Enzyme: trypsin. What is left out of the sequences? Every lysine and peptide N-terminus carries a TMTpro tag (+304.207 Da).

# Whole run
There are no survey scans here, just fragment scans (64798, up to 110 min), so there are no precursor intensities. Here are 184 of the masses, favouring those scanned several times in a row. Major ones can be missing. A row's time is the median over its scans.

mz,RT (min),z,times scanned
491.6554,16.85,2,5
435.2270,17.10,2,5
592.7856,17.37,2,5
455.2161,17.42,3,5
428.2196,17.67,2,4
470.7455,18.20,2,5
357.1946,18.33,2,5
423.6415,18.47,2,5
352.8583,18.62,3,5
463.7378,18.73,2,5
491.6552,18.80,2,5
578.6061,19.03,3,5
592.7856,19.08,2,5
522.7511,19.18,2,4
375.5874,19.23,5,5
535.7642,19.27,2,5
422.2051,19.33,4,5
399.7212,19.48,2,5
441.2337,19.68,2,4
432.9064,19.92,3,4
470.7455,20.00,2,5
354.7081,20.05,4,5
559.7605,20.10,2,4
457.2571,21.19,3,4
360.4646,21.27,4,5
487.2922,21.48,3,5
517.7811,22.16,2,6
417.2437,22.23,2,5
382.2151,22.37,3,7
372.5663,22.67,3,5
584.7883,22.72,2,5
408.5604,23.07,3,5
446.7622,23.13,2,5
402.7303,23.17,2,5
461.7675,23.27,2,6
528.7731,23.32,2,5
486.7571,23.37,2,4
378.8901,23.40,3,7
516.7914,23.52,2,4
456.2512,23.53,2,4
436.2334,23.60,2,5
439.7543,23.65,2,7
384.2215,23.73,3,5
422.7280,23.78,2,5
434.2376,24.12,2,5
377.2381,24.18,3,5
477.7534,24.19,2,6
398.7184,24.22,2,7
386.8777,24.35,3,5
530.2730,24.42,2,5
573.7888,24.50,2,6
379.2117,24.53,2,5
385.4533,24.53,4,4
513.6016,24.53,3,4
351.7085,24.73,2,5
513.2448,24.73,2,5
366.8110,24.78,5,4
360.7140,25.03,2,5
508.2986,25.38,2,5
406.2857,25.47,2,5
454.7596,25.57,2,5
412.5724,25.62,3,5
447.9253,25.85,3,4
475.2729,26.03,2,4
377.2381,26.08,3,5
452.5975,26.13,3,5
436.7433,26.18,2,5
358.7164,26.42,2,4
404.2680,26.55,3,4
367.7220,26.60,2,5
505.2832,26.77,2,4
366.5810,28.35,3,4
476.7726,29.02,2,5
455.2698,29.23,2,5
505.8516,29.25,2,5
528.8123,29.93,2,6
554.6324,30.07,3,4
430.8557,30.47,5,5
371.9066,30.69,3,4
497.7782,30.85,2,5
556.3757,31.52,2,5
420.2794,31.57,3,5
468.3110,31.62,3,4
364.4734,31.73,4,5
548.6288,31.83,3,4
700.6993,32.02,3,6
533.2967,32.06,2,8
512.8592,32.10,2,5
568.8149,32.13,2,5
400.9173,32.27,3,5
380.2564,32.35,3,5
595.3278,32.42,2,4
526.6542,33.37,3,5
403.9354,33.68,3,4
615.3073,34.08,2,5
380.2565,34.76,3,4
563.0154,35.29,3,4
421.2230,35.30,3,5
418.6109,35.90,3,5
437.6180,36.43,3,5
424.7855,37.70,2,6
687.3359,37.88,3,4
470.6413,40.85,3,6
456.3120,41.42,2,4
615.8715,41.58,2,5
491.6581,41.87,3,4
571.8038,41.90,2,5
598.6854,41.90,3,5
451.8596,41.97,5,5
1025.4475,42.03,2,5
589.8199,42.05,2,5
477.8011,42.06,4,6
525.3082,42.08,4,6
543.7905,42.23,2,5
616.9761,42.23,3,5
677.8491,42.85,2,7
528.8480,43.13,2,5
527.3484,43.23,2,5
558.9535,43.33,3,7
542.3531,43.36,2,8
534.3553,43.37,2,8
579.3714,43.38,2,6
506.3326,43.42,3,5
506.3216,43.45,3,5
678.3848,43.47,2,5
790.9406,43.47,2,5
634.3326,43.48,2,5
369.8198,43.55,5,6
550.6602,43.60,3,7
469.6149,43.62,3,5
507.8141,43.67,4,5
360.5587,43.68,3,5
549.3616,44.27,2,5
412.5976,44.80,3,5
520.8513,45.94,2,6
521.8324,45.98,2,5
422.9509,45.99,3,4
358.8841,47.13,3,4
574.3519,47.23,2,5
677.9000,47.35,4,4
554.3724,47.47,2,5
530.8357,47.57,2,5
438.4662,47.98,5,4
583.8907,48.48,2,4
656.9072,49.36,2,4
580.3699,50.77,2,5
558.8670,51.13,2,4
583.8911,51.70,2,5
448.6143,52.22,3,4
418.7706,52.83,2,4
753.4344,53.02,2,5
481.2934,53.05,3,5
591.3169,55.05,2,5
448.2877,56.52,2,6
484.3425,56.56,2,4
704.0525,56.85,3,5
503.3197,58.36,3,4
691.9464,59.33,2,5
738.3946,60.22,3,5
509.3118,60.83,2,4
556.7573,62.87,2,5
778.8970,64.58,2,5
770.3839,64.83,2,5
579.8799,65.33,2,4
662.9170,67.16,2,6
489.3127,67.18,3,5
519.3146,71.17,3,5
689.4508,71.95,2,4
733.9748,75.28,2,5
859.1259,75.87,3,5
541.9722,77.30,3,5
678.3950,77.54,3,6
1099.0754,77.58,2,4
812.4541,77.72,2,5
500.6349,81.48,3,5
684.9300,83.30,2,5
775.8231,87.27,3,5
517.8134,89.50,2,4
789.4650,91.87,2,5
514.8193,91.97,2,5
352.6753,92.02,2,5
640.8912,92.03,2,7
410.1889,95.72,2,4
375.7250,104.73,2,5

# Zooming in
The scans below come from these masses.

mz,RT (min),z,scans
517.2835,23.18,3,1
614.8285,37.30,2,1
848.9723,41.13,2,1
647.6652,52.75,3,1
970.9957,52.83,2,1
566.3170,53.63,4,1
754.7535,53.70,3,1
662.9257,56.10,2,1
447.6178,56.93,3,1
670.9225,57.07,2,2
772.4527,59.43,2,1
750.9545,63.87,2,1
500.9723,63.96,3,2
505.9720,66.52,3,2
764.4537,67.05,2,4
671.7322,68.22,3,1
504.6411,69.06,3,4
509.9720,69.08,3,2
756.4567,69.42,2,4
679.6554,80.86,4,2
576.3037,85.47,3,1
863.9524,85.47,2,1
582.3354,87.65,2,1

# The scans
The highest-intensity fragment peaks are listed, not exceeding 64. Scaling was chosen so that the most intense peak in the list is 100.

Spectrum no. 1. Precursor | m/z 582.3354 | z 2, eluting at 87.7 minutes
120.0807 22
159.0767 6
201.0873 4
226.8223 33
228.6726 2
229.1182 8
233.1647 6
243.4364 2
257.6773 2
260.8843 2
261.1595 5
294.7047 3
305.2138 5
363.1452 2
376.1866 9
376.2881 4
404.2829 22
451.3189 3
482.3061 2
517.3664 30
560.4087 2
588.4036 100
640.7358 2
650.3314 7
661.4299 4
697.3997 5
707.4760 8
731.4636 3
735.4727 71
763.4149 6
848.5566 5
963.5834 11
Fragment matches: none
Match: unknown

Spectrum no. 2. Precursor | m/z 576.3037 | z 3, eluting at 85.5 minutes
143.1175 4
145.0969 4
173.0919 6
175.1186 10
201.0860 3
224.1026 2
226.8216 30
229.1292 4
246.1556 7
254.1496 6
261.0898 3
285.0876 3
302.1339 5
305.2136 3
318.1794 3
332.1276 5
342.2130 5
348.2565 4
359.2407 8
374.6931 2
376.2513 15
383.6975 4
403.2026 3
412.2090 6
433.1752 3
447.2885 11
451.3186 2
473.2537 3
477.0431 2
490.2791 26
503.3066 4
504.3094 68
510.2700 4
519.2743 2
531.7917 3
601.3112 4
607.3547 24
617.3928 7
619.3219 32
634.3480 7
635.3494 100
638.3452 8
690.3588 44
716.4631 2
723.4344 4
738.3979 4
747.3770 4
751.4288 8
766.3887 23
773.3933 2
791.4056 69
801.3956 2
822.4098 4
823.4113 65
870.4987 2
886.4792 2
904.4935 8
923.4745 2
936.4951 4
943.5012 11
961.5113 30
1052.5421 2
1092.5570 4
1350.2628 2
Fragment matches: internal TA-CO (145.0969), internal TA (173.0919), y1 (175.1186), internal AE (201.0860), y2-NH3 (229.1292), y2 (246.1556), internal EM (261.0898), internal TAE (302.1339), whole tag (305.2136), internal AEM (332.1276), y3-NH3 (342.2130), a1 (348.2565), y3 (359.2407), b1 (376.2513), internal MGLT (403.2026), internal TAEM (433.1752), b2 (447.2885), y4-NH3 (473.2537), y4 (490.2791), b3 (504.3094), y5-H2O (601.3112), a4 (607.3547), y5 (619.3219), b4 (635.3494), y6 (690.3588), a5 (738.3979), b5 (766.3887), y7-H2O (773.3933), y7 (791.4056), b6 (823.4113), y8-H2O (886.4792), y8 (904.4935), b7 (936.4951), y9-H2O (943.5012), y9 (961.5113), y10 (1092.5570)
Match: AAGMMGLTAEMLAR [99%]

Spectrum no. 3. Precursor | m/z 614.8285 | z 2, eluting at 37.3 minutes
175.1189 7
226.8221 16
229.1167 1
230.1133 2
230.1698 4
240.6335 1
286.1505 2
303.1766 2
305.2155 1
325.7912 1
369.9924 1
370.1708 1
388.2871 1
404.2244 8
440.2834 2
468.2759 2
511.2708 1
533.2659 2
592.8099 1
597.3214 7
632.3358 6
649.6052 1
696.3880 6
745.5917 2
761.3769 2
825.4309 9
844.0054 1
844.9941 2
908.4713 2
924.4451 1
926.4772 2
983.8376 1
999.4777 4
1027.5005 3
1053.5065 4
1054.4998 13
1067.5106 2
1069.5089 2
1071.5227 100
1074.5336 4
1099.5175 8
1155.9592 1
Fragment matches: y1 (175.1189), y2-NH3 (286.1505), y2 (303.1766), whole tag (305.2155), y3 (404.2244), a1 (440.2834), b1 (468.2759), y4 (533.2659), b2 (597.3214), y5 (632.3358), b3 (696.3880), y6 (761.3769), b4 (825.4309), b5-H2O (908.4713), b5 (926.4772)
Match: YQ(deam)VETQR [99%]

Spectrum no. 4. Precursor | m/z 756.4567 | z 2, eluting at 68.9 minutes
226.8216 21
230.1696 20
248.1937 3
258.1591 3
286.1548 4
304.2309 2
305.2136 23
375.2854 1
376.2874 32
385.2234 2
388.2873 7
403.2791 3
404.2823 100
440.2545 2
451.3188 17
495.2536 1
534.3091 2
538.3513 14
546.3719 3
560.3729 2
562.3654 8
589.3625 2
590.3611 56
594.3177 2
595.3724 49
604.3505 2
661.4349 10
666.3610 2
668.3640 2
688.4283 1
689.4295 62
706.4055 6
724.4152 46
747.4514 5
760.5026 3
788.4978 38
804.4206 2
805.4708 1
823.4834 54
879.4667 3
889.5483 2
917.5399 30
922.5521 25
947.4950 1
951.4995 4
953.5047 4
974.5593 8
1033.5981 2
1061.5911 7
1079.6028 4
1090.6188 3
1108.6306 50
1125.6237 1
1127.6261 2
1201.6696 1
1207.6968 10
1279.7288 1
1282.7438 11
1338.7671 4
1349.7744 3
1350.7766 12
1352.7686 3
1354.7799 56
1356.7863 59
Fragment matches: internal WV-CO (258.1591), internal WV (286.1548), whole tag (305.2136), a1 (376.2874), internal WVV (385.2234), b1 (404.2823), y1 (451.3188), y2 (538.3513), a2 (562.3654), b2 (590.3611), y3 (595.3724), a3 (661.4349), b3 (689.4295), y4-H2O (706.4055), y4 (724.4152), precursor-H2O(2+) (747.4514), a4 (760.5026), b4 (788.4978), y5-H2O (805.4708), y5 (823.4834), a5 (889.5483), b5 (917.5399), y6 (922.5521), b6 (974.5593), a7 (1033.5981), b7 (1061.5911), y7-H2O (1090.6188), y7 (1108.6306)
Match: VWVVEGSK [99%]

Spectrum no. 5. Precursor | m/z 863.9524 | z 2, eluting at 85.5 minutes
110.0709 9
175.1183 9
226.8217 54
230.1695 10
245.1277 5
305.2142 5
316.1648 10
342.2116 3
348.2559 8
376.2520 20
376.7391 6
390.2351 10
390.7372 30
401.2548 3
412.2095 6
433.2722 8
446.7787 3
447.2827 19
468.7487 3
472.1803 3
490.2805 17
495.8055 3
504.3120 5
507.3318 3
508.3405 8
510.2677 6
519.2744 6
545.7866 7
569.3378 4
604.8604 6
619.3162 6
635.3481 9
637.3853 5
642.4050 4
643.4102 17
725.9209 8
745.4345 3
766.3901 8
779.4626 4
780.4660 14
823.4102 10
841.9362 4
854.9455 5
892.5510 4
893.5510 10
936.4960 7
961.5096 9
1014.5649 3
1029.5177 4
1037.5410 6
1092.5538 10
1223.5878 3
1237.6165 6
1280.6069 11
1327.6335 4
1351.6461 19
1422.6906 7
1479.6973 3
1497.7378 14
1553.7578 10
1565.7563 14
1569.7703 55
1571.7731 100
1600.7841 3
The same neutral mass as scan 2, in a different charge state and at about the same time. Shared peaks include that scan's b5, b6, b7, y1, y4, y5, y9 and y10.
Fragment matches: y1 (175.1183), whole tag (305.2142), y3-NH3 (342.2116), a1 (348.2559), b1 (376.2520), b2 (447.2827), y4 (490.2805), b3 (504.3120), y5 (619.3162), b4 (635.3481), b5 (766.3901), b6 (823.4102), precursor-H2O(2+) (854.9455), b7 (936.4960), y9 (961.5096), b8 (1037.5410), y10 (1092.5538), y11 (1223.5878), b10 (1237.6165), y12 (1280.6069), y13 (1351.6461)
Match: AAGMMGLTAEMLAR [99%]
Likely also present: QPLHIPFAIELYDNEGK (3+), giving y2 (508.3405), y3 (637.3853), b3 (643.4102), b4 (780.4660), b5 (893.5510), y6 (1029.5177)

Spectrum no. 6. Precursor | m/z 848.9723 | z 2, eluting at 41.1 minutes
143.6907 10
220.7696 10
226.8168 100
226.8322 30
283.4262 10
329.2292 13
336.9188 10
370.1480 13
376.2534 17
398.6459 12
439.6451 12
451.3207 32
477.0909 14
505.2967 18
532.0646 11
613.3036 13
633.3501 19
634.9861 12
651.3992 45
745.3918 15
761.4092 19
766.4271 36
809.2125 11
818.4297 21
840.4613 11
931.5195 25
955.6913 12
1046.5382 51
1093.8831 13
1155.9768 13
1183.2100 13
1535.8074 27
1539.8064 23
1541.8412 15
Fragment matches: b1 (376.2534), y1 (451.3207), b2 (505.2967), b3 (633.3501), y3 (651.3992), b4 (761.4092), y4 (766.4271), b5 (818.4297), precursor-NH3(2+) (840.4613), b6 (931.5195), b7 (1046.5382)
Match: AEQQGIDAEK [99%]

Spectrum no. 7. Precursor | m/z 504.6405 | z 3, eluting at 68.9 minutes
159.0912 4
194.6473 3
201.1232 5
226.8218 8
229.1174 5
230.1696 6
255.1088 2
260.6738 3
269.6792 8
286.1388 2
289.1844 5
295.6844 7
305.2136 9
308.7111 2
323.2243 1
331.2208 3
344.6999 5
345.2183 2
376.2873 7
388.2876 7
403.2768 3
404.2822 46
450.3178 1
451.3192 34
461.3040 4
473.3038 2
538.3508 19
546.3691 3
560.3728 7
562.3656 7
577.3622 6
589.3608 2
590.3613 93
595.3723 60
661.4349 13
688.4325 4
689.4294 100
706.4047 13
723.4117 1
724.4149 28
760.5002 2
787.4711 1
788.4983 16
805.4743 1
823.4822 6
The same neutral mass as scan 4, at another charge and at about the same time. Shared peaks include that scan's b2, b3, b4, y1, y2, y3, y4 and y5.
Fragment matches: imm. W (159.0912), internal VE-CO (201.1232), internal VE (229.1174), y2-H2O(2+) (260.6738), y2(2+) (269.6792), internal VEG (286.1388), y3-H2O(2+) (289.1844), whole tag (305.2136), a1 (376.2873), b1 (404.2822), y1 (451.3192), y2 (538.3508), a2 (562.3656), y3-H2O (577.3622), b2 (590.3613), y3 (595.3723), a3 (661.4349), b3 (689.4294), y4-H2O (706.4047), y4 (724.4149), a4 (760.5002), b4 (788.4983), y5-H2O (805.4743), y5 (823.4822)
Match: VWVVEGSK [99%]

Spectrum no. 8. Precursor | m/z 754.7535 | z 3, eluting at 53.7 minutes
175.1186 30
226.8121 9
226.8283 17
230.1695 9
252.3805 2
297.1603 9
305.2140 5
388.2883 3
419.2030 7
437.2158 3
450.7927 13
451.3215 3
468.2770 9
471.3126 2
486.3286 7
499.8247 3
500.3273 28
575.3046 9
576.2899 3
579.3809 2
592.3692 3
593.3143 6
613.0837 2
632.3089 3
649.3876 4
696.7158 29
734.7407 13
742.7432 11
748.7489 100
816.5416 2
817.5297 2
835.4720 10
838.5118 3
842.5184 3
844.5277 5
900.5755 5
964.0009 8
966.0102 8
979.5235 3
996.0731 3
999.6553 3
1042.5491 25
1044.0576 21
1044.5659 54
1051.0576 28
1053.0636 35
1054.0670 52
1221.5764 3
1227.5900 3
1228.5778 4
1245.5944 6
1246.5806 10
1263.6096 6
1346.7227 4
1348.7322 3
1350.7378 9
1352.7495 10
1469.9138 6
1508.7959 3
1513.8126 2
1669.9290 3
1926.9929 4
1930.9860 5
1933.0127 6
Fragment matches: y1 (175.1186), y4(2+) (297.1603), whole tag (305.2140), y3-H2O (419.2030), y3 (437.2158), b2(2+) (450.7927), b1 (468.2770), b3(2+) (500.3273), y4-H2O (575.3046), y4-NH3 (576.2899), b5(2+) (592.3692), y4 (593.3143), y12(2+) (632.3089), b7(2+) (649.3876), precursor-H2O(3+) (748.7489), b11(2+) (835.4720), b2 (900.5755), b3 (999.6553), b14(2+) (1044.5659), y12-H2O (1245.5944), y12-NH3 (1246.5806), y12 (1263.6096), b11 (1669.9290)
Match: YKVPSGGSLGDRFDR [99%]

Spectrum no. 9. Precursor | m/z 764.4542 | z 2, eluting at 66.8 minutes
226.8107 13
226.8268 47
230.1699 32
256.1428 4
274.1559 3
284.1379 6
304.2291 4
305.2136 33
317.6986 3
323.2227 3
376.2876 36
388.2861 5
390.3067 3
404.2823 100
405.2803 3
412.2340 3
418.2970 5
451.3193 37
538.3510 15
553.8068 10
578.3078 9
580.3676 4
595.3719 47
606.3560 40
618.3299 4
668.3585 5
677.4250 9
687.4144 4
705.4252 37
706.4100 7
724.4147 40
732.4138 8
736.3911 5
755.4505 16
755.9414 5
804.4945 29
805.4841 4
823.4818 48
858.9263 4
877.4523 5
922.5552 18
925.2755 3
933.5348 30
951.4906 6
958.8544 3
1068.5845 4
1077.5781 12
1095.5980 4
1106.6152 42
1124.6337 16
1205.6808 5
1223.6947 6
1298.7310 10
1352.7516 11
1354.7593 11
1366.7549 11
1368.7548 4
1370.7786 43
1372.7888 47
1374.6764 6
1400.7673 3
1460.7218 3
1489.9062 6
Relative to scan 7, this peptide measures about 15.99 Da heavier. Recurring here: that scan's b1, y1, y2, y3, y4 and y5. Shifted by that mass: scan 7's b2 to 606.3560, b3 to 705.4252, b4 to 804.4945.
Fragment matches: whole tag (305.2136), a1 (376.2876), b1 (404.2823), y1 (451.3193), y2 (538.3510), y7-H2O(2+) (553.8068), y3 (595.3719), b2 (606.3560), a3 (677.4250), b3-H2O (687.4144), b3 (705.4252), y4-H2O (706.4100), y4 (724.4147), precursor-H2O(2+) (755.4505), precursor-NH3(2+) (755.9414), b4 (804.4945), y5 (823.4818), y6 (922.5552), b5 (933.5348), b7 (1077.5781), y7-H2O (1106.6152), y7 (1124.6337)
Match: VW(ox)VVEGSK [90%]

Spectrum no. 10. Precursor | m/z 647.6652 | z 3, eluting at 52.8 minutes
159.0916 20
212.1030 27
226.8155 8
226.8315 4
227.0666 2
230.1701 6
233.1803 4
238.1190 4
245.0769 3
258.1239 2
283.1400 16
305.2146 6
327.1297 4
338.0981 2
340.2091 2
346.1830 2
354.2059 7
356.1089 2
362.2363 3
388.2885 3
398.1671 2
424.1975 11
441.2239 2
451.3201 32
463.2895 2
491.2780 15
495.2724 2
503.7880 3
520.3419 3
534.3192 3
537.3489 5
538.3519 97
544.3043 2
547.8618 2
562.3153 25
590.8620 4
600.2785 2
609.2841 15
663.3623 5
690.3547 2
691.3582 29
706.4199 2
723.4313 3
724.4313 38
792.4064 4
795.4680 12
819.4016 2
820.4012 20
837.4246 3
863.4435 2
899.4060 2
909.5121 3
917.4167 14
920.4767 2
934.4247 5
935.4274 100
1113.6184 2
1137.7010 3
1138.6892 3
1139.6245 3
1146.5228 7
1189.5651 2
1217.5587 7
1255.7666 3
Fragment matches: imm. W (159.0916), internal PN (212.1030), internal ED-H2O (227.0666), internal ED (245.0769), internal AW (258.1239), internal PNA (283.1400), whole tag (305.2146), internal DPN (327.1297), y3-NH3(2+) (354.2059), b1 (362.2363), internal DPNA (398.1671), y1 (451.3201), b2 (491.2780), y6-NH3(2+) (495.2724), y6(2+) (503.7880), y2-H2O (520.3419), a3 (534.3192), y2 (538.3519), b3-H2O (544.3043), b3 (562.3153), a4 (663.3623), b4 (691.3582), y3-H2O (706.4199), y3 (724.4313), a5 (792.4064), y4 (795.4680), b5 (820.4012), y5 (909.5121), b6-H2O (917.4167), b6 (935.4274), b8 (1146.5228), a9 (1189.5651), b9 (1217.5587)
Match: GEAEEDPNAWSK [99%]

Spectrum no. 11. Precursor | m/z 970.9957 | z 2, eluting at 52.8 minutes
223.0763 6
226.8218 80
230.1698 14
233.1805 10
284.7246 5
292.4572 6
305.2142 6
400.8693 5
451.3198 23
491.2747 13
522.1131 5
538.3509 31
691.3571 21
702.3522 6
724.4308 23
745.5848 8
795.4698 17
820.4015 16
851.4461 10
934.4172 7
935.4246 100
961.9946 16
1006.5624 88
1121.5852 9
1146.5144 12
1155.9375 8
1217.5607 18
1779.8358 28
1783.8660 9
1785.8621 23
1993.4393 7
The same neutral mass as scan 10, in a different charge state and at about the same time. Shared peaks include that scan's b5, b6, b8, b9, y1, y2, y3 and y4.
Fragment matches: whole tag (305.2142), y1 (451.3198), b2 (491.2747), y2 (538.3509), b4 (691.3571), y3 (724.4308), y4 (795.4698), b5 (820.4015), b6 (935.4246), precursor-H2O(2+) (961.9946), y6 (1006.5624), y7 (1121.5852), b8 (1146.5144), b9 (1217.5607)
Match: GEAEEDPNAWSK [99%]

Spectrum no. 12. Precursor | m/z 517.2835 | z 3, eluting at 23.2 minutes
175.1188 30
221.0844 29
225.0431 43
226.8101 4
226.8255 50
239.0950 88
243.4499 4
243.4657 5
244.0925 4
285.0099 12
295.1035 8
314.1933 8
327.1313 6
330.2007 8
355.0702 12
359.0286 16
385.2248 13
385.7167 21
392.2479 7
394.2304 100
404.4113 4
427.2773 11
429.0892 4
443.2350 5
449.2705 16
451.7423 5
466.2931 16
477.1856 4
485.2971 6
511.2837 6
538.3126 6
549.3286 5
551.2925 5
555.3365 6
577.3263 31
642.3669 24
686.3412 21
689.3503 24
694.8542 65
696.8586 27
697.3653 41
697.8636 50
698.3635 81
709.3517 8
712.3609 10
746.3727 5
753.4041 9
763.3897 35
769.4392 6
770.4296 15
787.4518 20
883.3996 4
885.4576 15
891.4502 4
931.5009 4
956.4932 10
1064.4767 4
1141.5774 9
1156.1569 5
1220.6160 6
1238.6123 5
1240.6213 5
Fragment matches: y1 (175.1188), y2-NH3 (314.1933), y5(2+) (330.2007), y6-H2O(2+) (385.2248), y6-NH3(2+) (385.7167), b1 (392.2479), y6(2+) (394.2304), y3-NH3 (427.2773), y7-NH3(2+) (443.2350), b2 (449.2705), y7(2+) (451.7423), precursor-H2O(3+) (511.2837), a3 (549.3286), y9(2+) (551.2925), y4-NH3 (555.3365), b3 (577.3263), y5-NH3 (642.3669), b5 (763.3897), y6-H2O (769.4392), y6-NH3 (770.4296), y6 (787.4518), y7-NH3 (885.4576), b6 (891.4502), y8-NH3 (956.4932), y10-NH3 (1141.5774)
Match: SGQADQSQIRR [99%]

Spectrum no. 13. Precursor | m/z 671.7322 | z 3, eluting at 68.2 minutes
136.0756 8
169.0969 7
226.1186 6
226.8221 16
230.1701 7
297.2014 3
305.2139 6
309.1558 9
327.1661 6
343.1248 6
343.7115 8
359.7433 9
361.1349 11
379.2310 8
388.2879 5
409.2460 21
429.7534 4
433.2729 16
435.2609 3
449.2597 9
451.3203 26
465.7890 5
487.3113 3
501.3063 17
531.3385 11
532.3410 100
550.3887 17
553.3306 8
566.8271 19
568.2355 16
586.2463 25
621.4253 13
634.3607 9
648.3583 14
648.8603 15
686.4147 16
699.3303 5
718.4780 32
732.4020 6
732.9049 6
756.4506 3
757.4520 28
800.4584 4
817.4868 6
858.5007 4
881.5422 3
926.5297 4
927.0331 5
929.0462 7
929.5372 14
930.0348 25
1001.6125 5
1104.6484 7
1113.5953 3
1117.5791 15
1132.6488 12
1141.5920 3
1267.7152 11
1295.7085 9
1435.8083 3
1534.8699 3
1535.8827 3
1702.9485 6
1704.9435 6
Fragment matches: imm. Y (136.0756), whole tag (305.2139), y4(2+) (359.7433), b4(2+) (409.2460), b1 (433.2729), y1 (451.3203), b5(2+) (465.7890), b6(2+) (501.3063), y2 (550.3887), b7(2+) (566.8271), y3 (621.4253), b8(2+) (648.3583), b8(2+)+i (648.8603), y4 (718.4780), b10(2+) (732.4020), b10(2+)+i (732.9049), b4-NH3 (800.4584), b4 (817.4868), y5 (881.5422), b6 (1001.6125), a7 (1104.6484), b7 (1132.6488), a8 (1267.7152), b8 (1295.7085)
Match: QRIDLAMYPAVK [99%]

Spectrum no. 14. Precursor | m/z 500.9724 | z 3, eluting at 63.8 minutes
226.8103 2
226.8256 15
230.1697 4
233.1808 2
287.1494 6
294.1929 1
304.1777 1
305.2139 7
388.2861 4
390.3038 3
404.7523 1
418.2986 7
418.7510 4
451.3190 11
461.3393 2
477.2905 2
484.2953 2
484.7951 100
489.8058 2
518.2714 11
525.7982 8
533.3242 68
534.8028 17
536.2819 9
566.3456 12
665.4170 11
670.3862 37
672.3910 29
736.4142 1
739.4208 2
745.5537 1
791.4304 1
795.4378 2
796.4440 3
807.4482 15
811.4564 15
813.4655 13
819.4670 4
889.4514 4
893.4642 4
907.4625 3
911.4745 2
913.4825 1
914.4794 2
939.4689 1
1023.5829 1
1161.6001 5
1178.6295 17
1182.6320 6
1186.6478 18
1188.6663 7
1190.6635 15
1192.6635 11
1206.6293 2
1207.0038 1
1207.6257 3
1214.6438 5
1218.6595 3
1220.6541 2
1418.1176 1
Fragment matches: internal FR (304.1777), whole tag (305.2139), a1 (390.3038), b1 (418.2986), b4(2+) (418.7510), y1 (451.3190), y5(2+) (484.7951), internal DFRV (518.2714), b6(2+) (525.7982), b2 (533.3242), y2 (566.3456), y3 (665.4170), b4-NH3 (819.4670)
Match: LDFRVDK [95%]

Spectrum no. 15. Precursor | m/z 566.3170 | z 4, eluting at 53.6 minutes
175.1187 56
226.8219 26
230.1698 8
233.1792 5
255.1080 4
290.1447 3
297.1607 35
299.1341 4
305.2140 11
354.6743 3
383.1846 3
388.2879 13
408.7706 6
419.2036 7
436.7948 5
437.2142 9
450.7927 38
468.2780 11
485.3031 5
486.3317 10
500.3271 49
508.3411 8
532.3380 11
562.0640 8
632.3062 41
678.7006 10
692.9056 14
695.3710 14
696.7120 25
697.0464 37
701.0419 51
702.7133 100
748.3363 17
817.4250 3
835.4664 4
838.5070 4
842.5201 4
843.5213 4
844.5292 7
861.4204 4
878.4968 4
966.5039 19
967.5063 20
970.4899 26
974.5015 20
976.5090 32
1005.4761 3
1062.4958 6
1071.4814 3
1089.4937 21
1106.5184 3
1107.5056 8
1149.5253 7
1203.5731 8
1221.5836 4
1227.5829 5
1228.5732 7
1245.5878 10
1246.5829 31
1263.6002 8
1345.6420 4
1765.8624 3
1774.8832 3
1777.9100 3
Same neutral mass as scan 8, at another charge and at about the same time. Shared peaks include scan 8's b2(2+), b3(2+), b11(2+), y1, y3, y4(2+), y12 and y12(2+).
Fragment matches: y1 (175.1187), y2 (290.1447), y4(2+) (297.1607), internal PSGG (299.1341), whole tag (305.2140), y5(2+) (354.6743), y6(2+) (383.1846), y3-H2O (419.2036), y3 (437.2142), b2(2+) (450.7927), b1 (468.2780), b3(2+) (500.3271), precursor-NH3(4+) (562.0640), y12(2+) (632.3062), b8(2+) (692.9056), b14(3+) (696.7120), b14(3+)+i (697.0464), y6-NH3 (748.3363), b11(2+) (835.4664), y7-NH3 (861.4204), y9-NH3 (1005.4761), y10-NH3 (1062.4958), y11-NH3 (1149.5253), y12-H2O (1245.5878), y12-NH3 (1246.5829), y12 (1263.6002), y13-NH3 (1345.6420)
Match: YKVPSGGSLGDRFDR [99%]

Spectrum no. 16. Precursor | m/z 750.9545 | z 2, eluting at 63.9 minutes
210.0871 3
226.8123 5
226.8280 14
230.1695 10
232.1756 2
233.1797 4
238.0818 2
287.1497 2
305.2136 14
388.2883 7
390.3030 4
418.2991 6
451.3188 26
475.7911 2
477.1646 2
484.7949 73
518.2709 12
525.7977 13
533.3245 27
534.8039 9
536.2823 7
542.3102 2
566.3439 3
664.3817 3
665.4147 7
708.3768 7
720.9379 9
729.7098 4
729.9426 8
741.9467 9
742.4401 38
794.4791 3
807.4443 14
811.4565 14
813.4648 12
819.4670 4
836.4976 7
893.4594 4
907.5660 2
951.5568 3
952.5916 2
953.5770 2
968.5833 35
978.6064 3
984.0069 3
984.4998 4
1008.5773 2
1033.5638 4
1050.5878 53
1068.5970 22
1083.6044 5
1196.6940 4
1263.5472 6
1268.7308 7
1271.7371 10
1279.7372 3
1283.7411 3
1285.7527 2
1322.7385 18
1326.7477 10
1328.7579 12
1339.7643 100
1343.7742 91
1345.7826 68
Same neutral mass as scan 14, at another charge and at about the same time. Shared peaks include that scan's b1, b2, b6(2+), y1, y2, y3 and y5(2+).
Fragment matches: whole tag (305.2136), a1 (390.3030), b1 (418.2991), y1 (451.3188), y5-H2O(2+) (475.7911), y5(2+) (484.7949), internal DFRV (518.2709), b6(2+) (525.7977), b2 (533.3245), y6(2+) (542.3102), y2 (566.3439), y3 (665.4147), precursor-H2O(2+) (741.9467), precursor-NH3(2+) (742.4401), b4-NH3 (819.4670), b4 (836.4976), y5-NH3 (951.5568), y5 (968.5833), b6-NH3 (1033.5638), b6 (1050.5878), y6 (1083.6044)
Match: LDFRVDK [95%]

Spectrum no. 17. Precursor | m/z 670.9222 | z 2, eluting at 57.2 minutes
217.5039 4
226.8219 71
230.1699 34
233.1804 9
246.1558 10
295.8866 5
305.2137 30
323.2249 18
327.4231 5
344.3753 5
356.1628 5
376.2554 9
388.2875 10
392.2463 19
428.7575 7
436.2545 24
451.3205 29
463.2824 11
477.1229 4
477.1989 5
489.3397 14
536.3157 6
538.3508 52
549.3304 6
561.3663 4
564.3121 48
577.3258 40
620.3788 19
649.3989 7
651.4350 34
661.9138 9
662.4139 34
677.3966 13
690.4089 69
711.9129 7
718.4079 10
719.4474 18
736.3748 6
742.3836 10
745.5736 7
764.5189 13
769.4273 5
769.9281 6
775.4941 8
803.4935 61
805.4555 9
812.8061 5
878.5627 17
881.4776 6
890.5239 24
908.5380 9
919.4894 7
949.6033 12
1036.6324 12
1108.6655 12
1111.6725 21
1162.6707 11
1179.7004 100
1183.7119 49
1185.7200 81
Fragment matches: whole tag (305.2137), b1 (392.2463), y1 (451.3205), b2 (463.2824), y2 (538.3508), a3 (549.3304), b3 (577.3258), y3 (651.4350), precursor-H2O(2+) (661.9138), precursor-NH3(2+) (662.4139), b4 (690.4089), y4 (764.5189), a5 (775.4941), b5 (803.4935), y5 (878.5627), b6 (890.5239), y6 (949.6033)
Match: SANLLSK [99%]

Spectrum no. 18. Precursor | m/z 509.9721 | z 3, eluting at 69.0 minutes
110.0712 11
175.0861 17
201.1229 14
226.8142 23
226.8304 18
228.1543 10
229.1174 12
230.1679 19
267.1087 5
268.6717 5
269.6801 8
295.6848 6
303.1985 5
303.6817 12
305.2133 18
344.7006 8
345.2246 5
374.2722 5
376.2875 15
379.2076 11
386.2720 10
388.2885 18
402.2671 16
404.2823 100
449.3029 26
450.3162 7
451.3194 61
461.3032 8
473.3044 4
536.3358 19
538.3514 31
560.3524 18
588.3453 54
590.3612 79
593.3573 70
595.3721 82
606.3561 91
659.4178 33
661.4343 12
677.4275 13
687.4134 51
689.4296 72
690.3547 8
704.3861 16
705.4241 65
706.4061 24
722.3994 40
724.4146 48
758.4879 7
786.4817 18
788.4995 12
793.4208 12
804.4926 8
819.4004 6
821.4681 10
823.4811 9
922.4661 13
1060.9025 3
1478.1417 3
The same neutral mass as scan 9, in a different charge state, but 2 min later. The peaks in common include that scan's b2, b3, b4, y1, y2, y3, y4 and y5.
Fragment matches: internal VE-CO (201.1229), internal VE (229.1174), y2(2+) (269.6801), whole tag (305.2133), a1 (376.2875), b1 (404.2823), y1 (451.3194), y2 (538.3514), b2-H2O (588.3453), y3 (595.3721), b2 (606.3561), a3 (677.4275), b3-H2O (687.4134), b3 (705.4241), y4-H2O (706.4061), y4 (724.4146), b4-H2O (786.4817), b4 (804.4926), y5 (823.4811)
Match: VW(ox)VVEGSK [75%]

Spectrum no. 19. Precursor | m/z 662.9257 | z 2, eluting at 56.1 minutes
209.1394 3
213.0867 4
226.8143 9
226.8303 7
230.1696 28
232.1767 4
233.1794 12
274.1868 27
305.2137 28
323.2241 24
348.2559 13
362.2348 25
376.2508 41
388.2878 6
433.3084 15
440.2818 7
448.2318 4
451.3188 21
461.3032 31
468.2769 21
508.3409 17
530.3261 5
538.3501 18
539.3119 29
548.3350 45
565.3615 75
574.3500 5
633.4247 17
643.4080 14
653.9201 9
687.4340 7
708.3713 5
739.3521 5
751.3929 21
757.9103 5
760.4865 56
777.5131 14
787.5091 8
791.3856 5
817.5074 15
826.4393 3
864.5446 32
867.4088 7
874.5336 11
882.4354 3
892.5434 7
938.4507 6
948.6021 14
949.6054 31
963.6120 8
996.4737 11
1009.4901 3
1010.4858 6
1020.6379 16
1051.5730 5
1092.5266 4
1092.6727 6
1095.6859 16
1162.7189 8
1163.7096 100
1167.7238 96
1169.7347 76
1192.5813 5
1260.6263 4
Fragment matches: whole tag (305.2137), b1 (362.2348), a2 (433.3084), y1 (451.3188), b2 (461.3032), y2 (508.3409), b3-H2O (530.3261), b3 (548.3350), y3 (565.3615), b4-H2O (643.4080), precursor-H2O(2+) (653.9201), b5 (760.4865), y5 (777.5131), b6 (817.5074), y6 (864.5446), b7 (874.5336), y7 (963.6120)
Match: GVSIVGGK [99%]

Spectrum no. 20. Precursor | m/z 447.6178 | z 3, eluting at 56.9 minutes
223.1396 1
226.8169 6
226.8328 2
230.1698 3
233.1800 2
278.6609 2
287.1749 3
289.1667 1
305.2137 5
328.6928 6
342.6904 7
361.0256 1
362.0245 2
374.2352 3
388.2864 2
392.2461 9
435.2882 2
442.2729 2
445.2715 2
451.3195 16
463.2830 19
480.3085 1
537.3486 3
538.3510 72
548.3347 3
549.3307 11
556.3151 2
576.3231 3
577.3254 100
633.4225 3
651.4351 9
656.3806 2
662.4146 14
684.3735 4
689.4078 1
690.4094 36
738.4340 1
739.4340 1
The same neutral mass as scan 17, in a different charge state and at about the same time. Shared peaks include scan 17's b1, b2, b3, b4, y1, y2 and y3.
Fragment matches: whole tag (305.2137), b1 (392.2461), a2 (435.2882), b2-H2O (445.2715), y1 (451.3195), b2 (463.2830), y2 (538.3510), a3 (549.3307), b3 (577.3254), y3-H2O (633.4225), y3 (651.4351), a4 (662.4146), b4 (690.4094)
Match: SANLLSK [99%]

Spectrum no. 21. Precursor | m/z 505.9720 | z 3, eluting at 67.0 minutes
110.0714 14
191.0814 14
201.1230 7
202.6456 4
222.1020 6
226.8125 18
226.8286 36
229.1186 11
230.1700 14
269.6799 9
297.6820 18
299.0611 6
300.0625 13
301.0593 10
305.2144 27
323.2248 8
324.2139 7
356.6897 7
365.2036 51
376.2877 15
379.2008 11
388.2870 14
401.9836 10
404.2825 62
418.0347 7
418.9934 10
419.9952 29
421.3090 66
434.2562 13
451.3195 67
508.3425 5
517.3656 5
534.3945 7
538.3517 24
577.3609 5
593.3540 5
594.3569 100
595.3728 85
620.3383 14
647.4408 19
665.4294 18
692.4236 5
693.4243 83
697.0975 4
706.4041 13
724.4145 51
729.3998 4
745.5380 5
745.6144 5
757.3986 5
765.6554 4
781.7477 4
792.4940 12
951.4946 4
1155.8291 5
Compared with scan 7, the neutral mass is about 3.99 Da heavier. The peaks in common include scan 7's b1, y1, y2, y2(2+), y3 and y4. Shifted by that mass: scan 7's b2 to 594.3569, b3 to 693.4243, b4 to 792.4940.
Fragment matches: internal VE-CO (201.1230), internal VE (229.1186), y2(2+) (269.6799), whole tag (305.2144), a1 (376.2877), b1 (404.2825), y1 (451.3195), y2 (538.3517), y3-H2O (577.3609), b2 (594.3569), y3 (595.3728), a3 (665.4294), b3 (693.4243), y4-H2O (706.4041), y4 (724.4145), b4 (792.4940)
Match: VW(kyn)VVEGSK [90%]

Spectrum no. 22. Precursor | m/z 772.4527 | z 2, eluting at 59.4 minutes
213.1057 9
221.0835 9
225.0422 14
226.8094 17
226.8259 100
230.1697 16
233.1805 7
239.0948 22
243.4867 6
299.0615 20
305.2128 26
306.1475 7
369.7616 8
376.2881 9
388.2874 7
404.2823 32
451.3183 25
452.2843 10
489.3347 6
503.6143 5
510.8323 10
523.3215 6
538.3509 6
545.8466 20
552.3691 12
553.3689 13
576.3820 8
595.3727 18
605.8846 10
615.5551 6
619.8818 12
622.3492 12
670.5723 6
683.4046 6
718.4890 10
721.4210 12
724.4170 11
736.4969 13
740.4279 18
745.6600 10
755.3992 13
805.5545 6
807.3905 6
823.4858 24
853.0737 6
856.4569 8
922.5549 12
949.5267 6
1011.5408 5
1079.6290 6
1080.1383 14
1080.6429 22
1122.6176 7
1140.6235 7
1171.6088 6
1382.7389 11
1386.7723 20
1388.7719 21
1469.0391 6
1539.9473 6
Compared with scan 7, this peptide measures about 31.99 Da heavier. Shared peaks include scan 7's b1, y1, y2, y3, y4 and y5. Shifted by that mass: that scan's b2 to 622.3492, b3 to 721.4210.
Fragment matches: whole tag (305.2128), a1 (376.2881), b1 (404.2823), y1 (451.3183), y2 (538.3509), y3 (595.3727), b2 (622.3492), b3 (721.4210), y4 (724.4170), y5 (823.4858), y6 (922.5549), b5 (949.5267), y7-H2O (1122.6176), y7 (1140.6235)
Match: VW(diox)VVEGSK [90%]

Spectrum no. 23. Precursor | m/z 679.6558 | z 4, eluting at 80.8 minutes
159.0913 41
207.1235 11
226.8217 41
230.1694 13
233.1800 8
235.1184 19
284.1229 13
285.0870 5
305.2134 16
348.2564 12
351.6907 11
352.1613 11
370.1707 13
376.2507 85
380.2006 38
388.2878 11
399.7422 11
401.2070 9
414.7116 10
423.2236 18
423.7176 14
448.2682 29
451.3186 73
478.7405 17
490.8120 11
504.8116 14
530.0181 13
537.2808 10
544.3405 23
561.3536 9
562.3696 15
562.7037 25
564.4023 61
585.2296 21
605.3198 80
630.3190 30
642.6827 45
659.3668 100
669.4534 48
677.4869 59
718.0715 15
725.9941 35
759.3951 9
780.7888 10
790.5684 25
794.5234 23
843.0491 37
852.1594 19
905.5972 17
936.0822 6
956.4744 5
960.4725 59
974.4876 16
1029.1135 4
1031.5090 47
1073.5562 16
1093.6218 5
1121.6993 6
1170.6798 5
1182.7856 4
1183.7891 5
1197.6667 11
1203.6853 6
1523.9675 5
Fragment matches: imm. W (159.0913), internal PH-CO (207.1235), internal PH (235.1184), internal PAD (284.1229), whole tag (305.2134), a1 (348.2564), b1 (376.2507), y1 (451.3186), y8(3+) (530.0181), b3 (544.3405), y9(3+) (562.3696), y9(3+)+i (562.7037), y2 (564.4023), internal PADWD (585.2296), b12(3+) (642.6827), b4 (659.3668), y6(2+) (669.4534), y3 (677.4869), b14(3+) (718.0715), y7(2+) (725.9941), y15(3+) (780.7888), y4 (790.5684), y8(2+) (794.5234), y9(2+) (843.0491), y5 (905.5972), y11(2+) (936.0822), b6 (960.4725), y12(2+) (1029.1135), b7 (1031.5090), y15(2+) (1170.6798)
Match: APADWDAPHIKDILIK [99%]

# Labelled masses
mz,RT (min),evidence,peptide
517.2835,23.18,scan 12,SGQADQSQIRR
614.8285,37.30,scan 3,YQ(deam)VETQR
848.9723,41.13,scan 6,AEQQGIDAEK
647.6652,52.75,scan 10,GEAEEDPNAWSK
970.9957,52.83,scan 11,GEAEEDPNAWSK
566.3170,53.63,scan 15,YKVPSGGSLGDRFDR
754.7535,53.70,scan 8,YKVPSGGSLGDRFDR
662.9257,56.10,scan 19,GVSIVGGK
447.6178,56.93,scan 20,SANLLSK
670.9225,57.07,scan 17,SANLLSK
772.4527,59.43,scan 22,VW(diox)VVEGSK
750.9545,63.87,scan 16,LDFRVDK
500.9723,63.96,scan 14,LDFRVDK
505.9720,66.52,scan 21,VW(kyn)VVEGSK
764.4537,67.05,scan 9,VW(ox)VVEGSK
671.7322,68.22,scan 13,QRIDLAMYPAVK
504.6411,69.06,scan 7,VWVVEGSK
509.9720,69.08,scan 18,VW(ox)VVEGSK (uncertain)
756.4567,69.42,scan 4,VWVVEGSK
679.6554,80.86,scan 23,APADWDAPHIKDILIK
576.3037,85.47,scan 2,AAGMMGLTAEMLAR
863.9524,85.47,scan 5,AAGMMGLTAEMLAR
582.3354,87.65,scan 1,unlabelled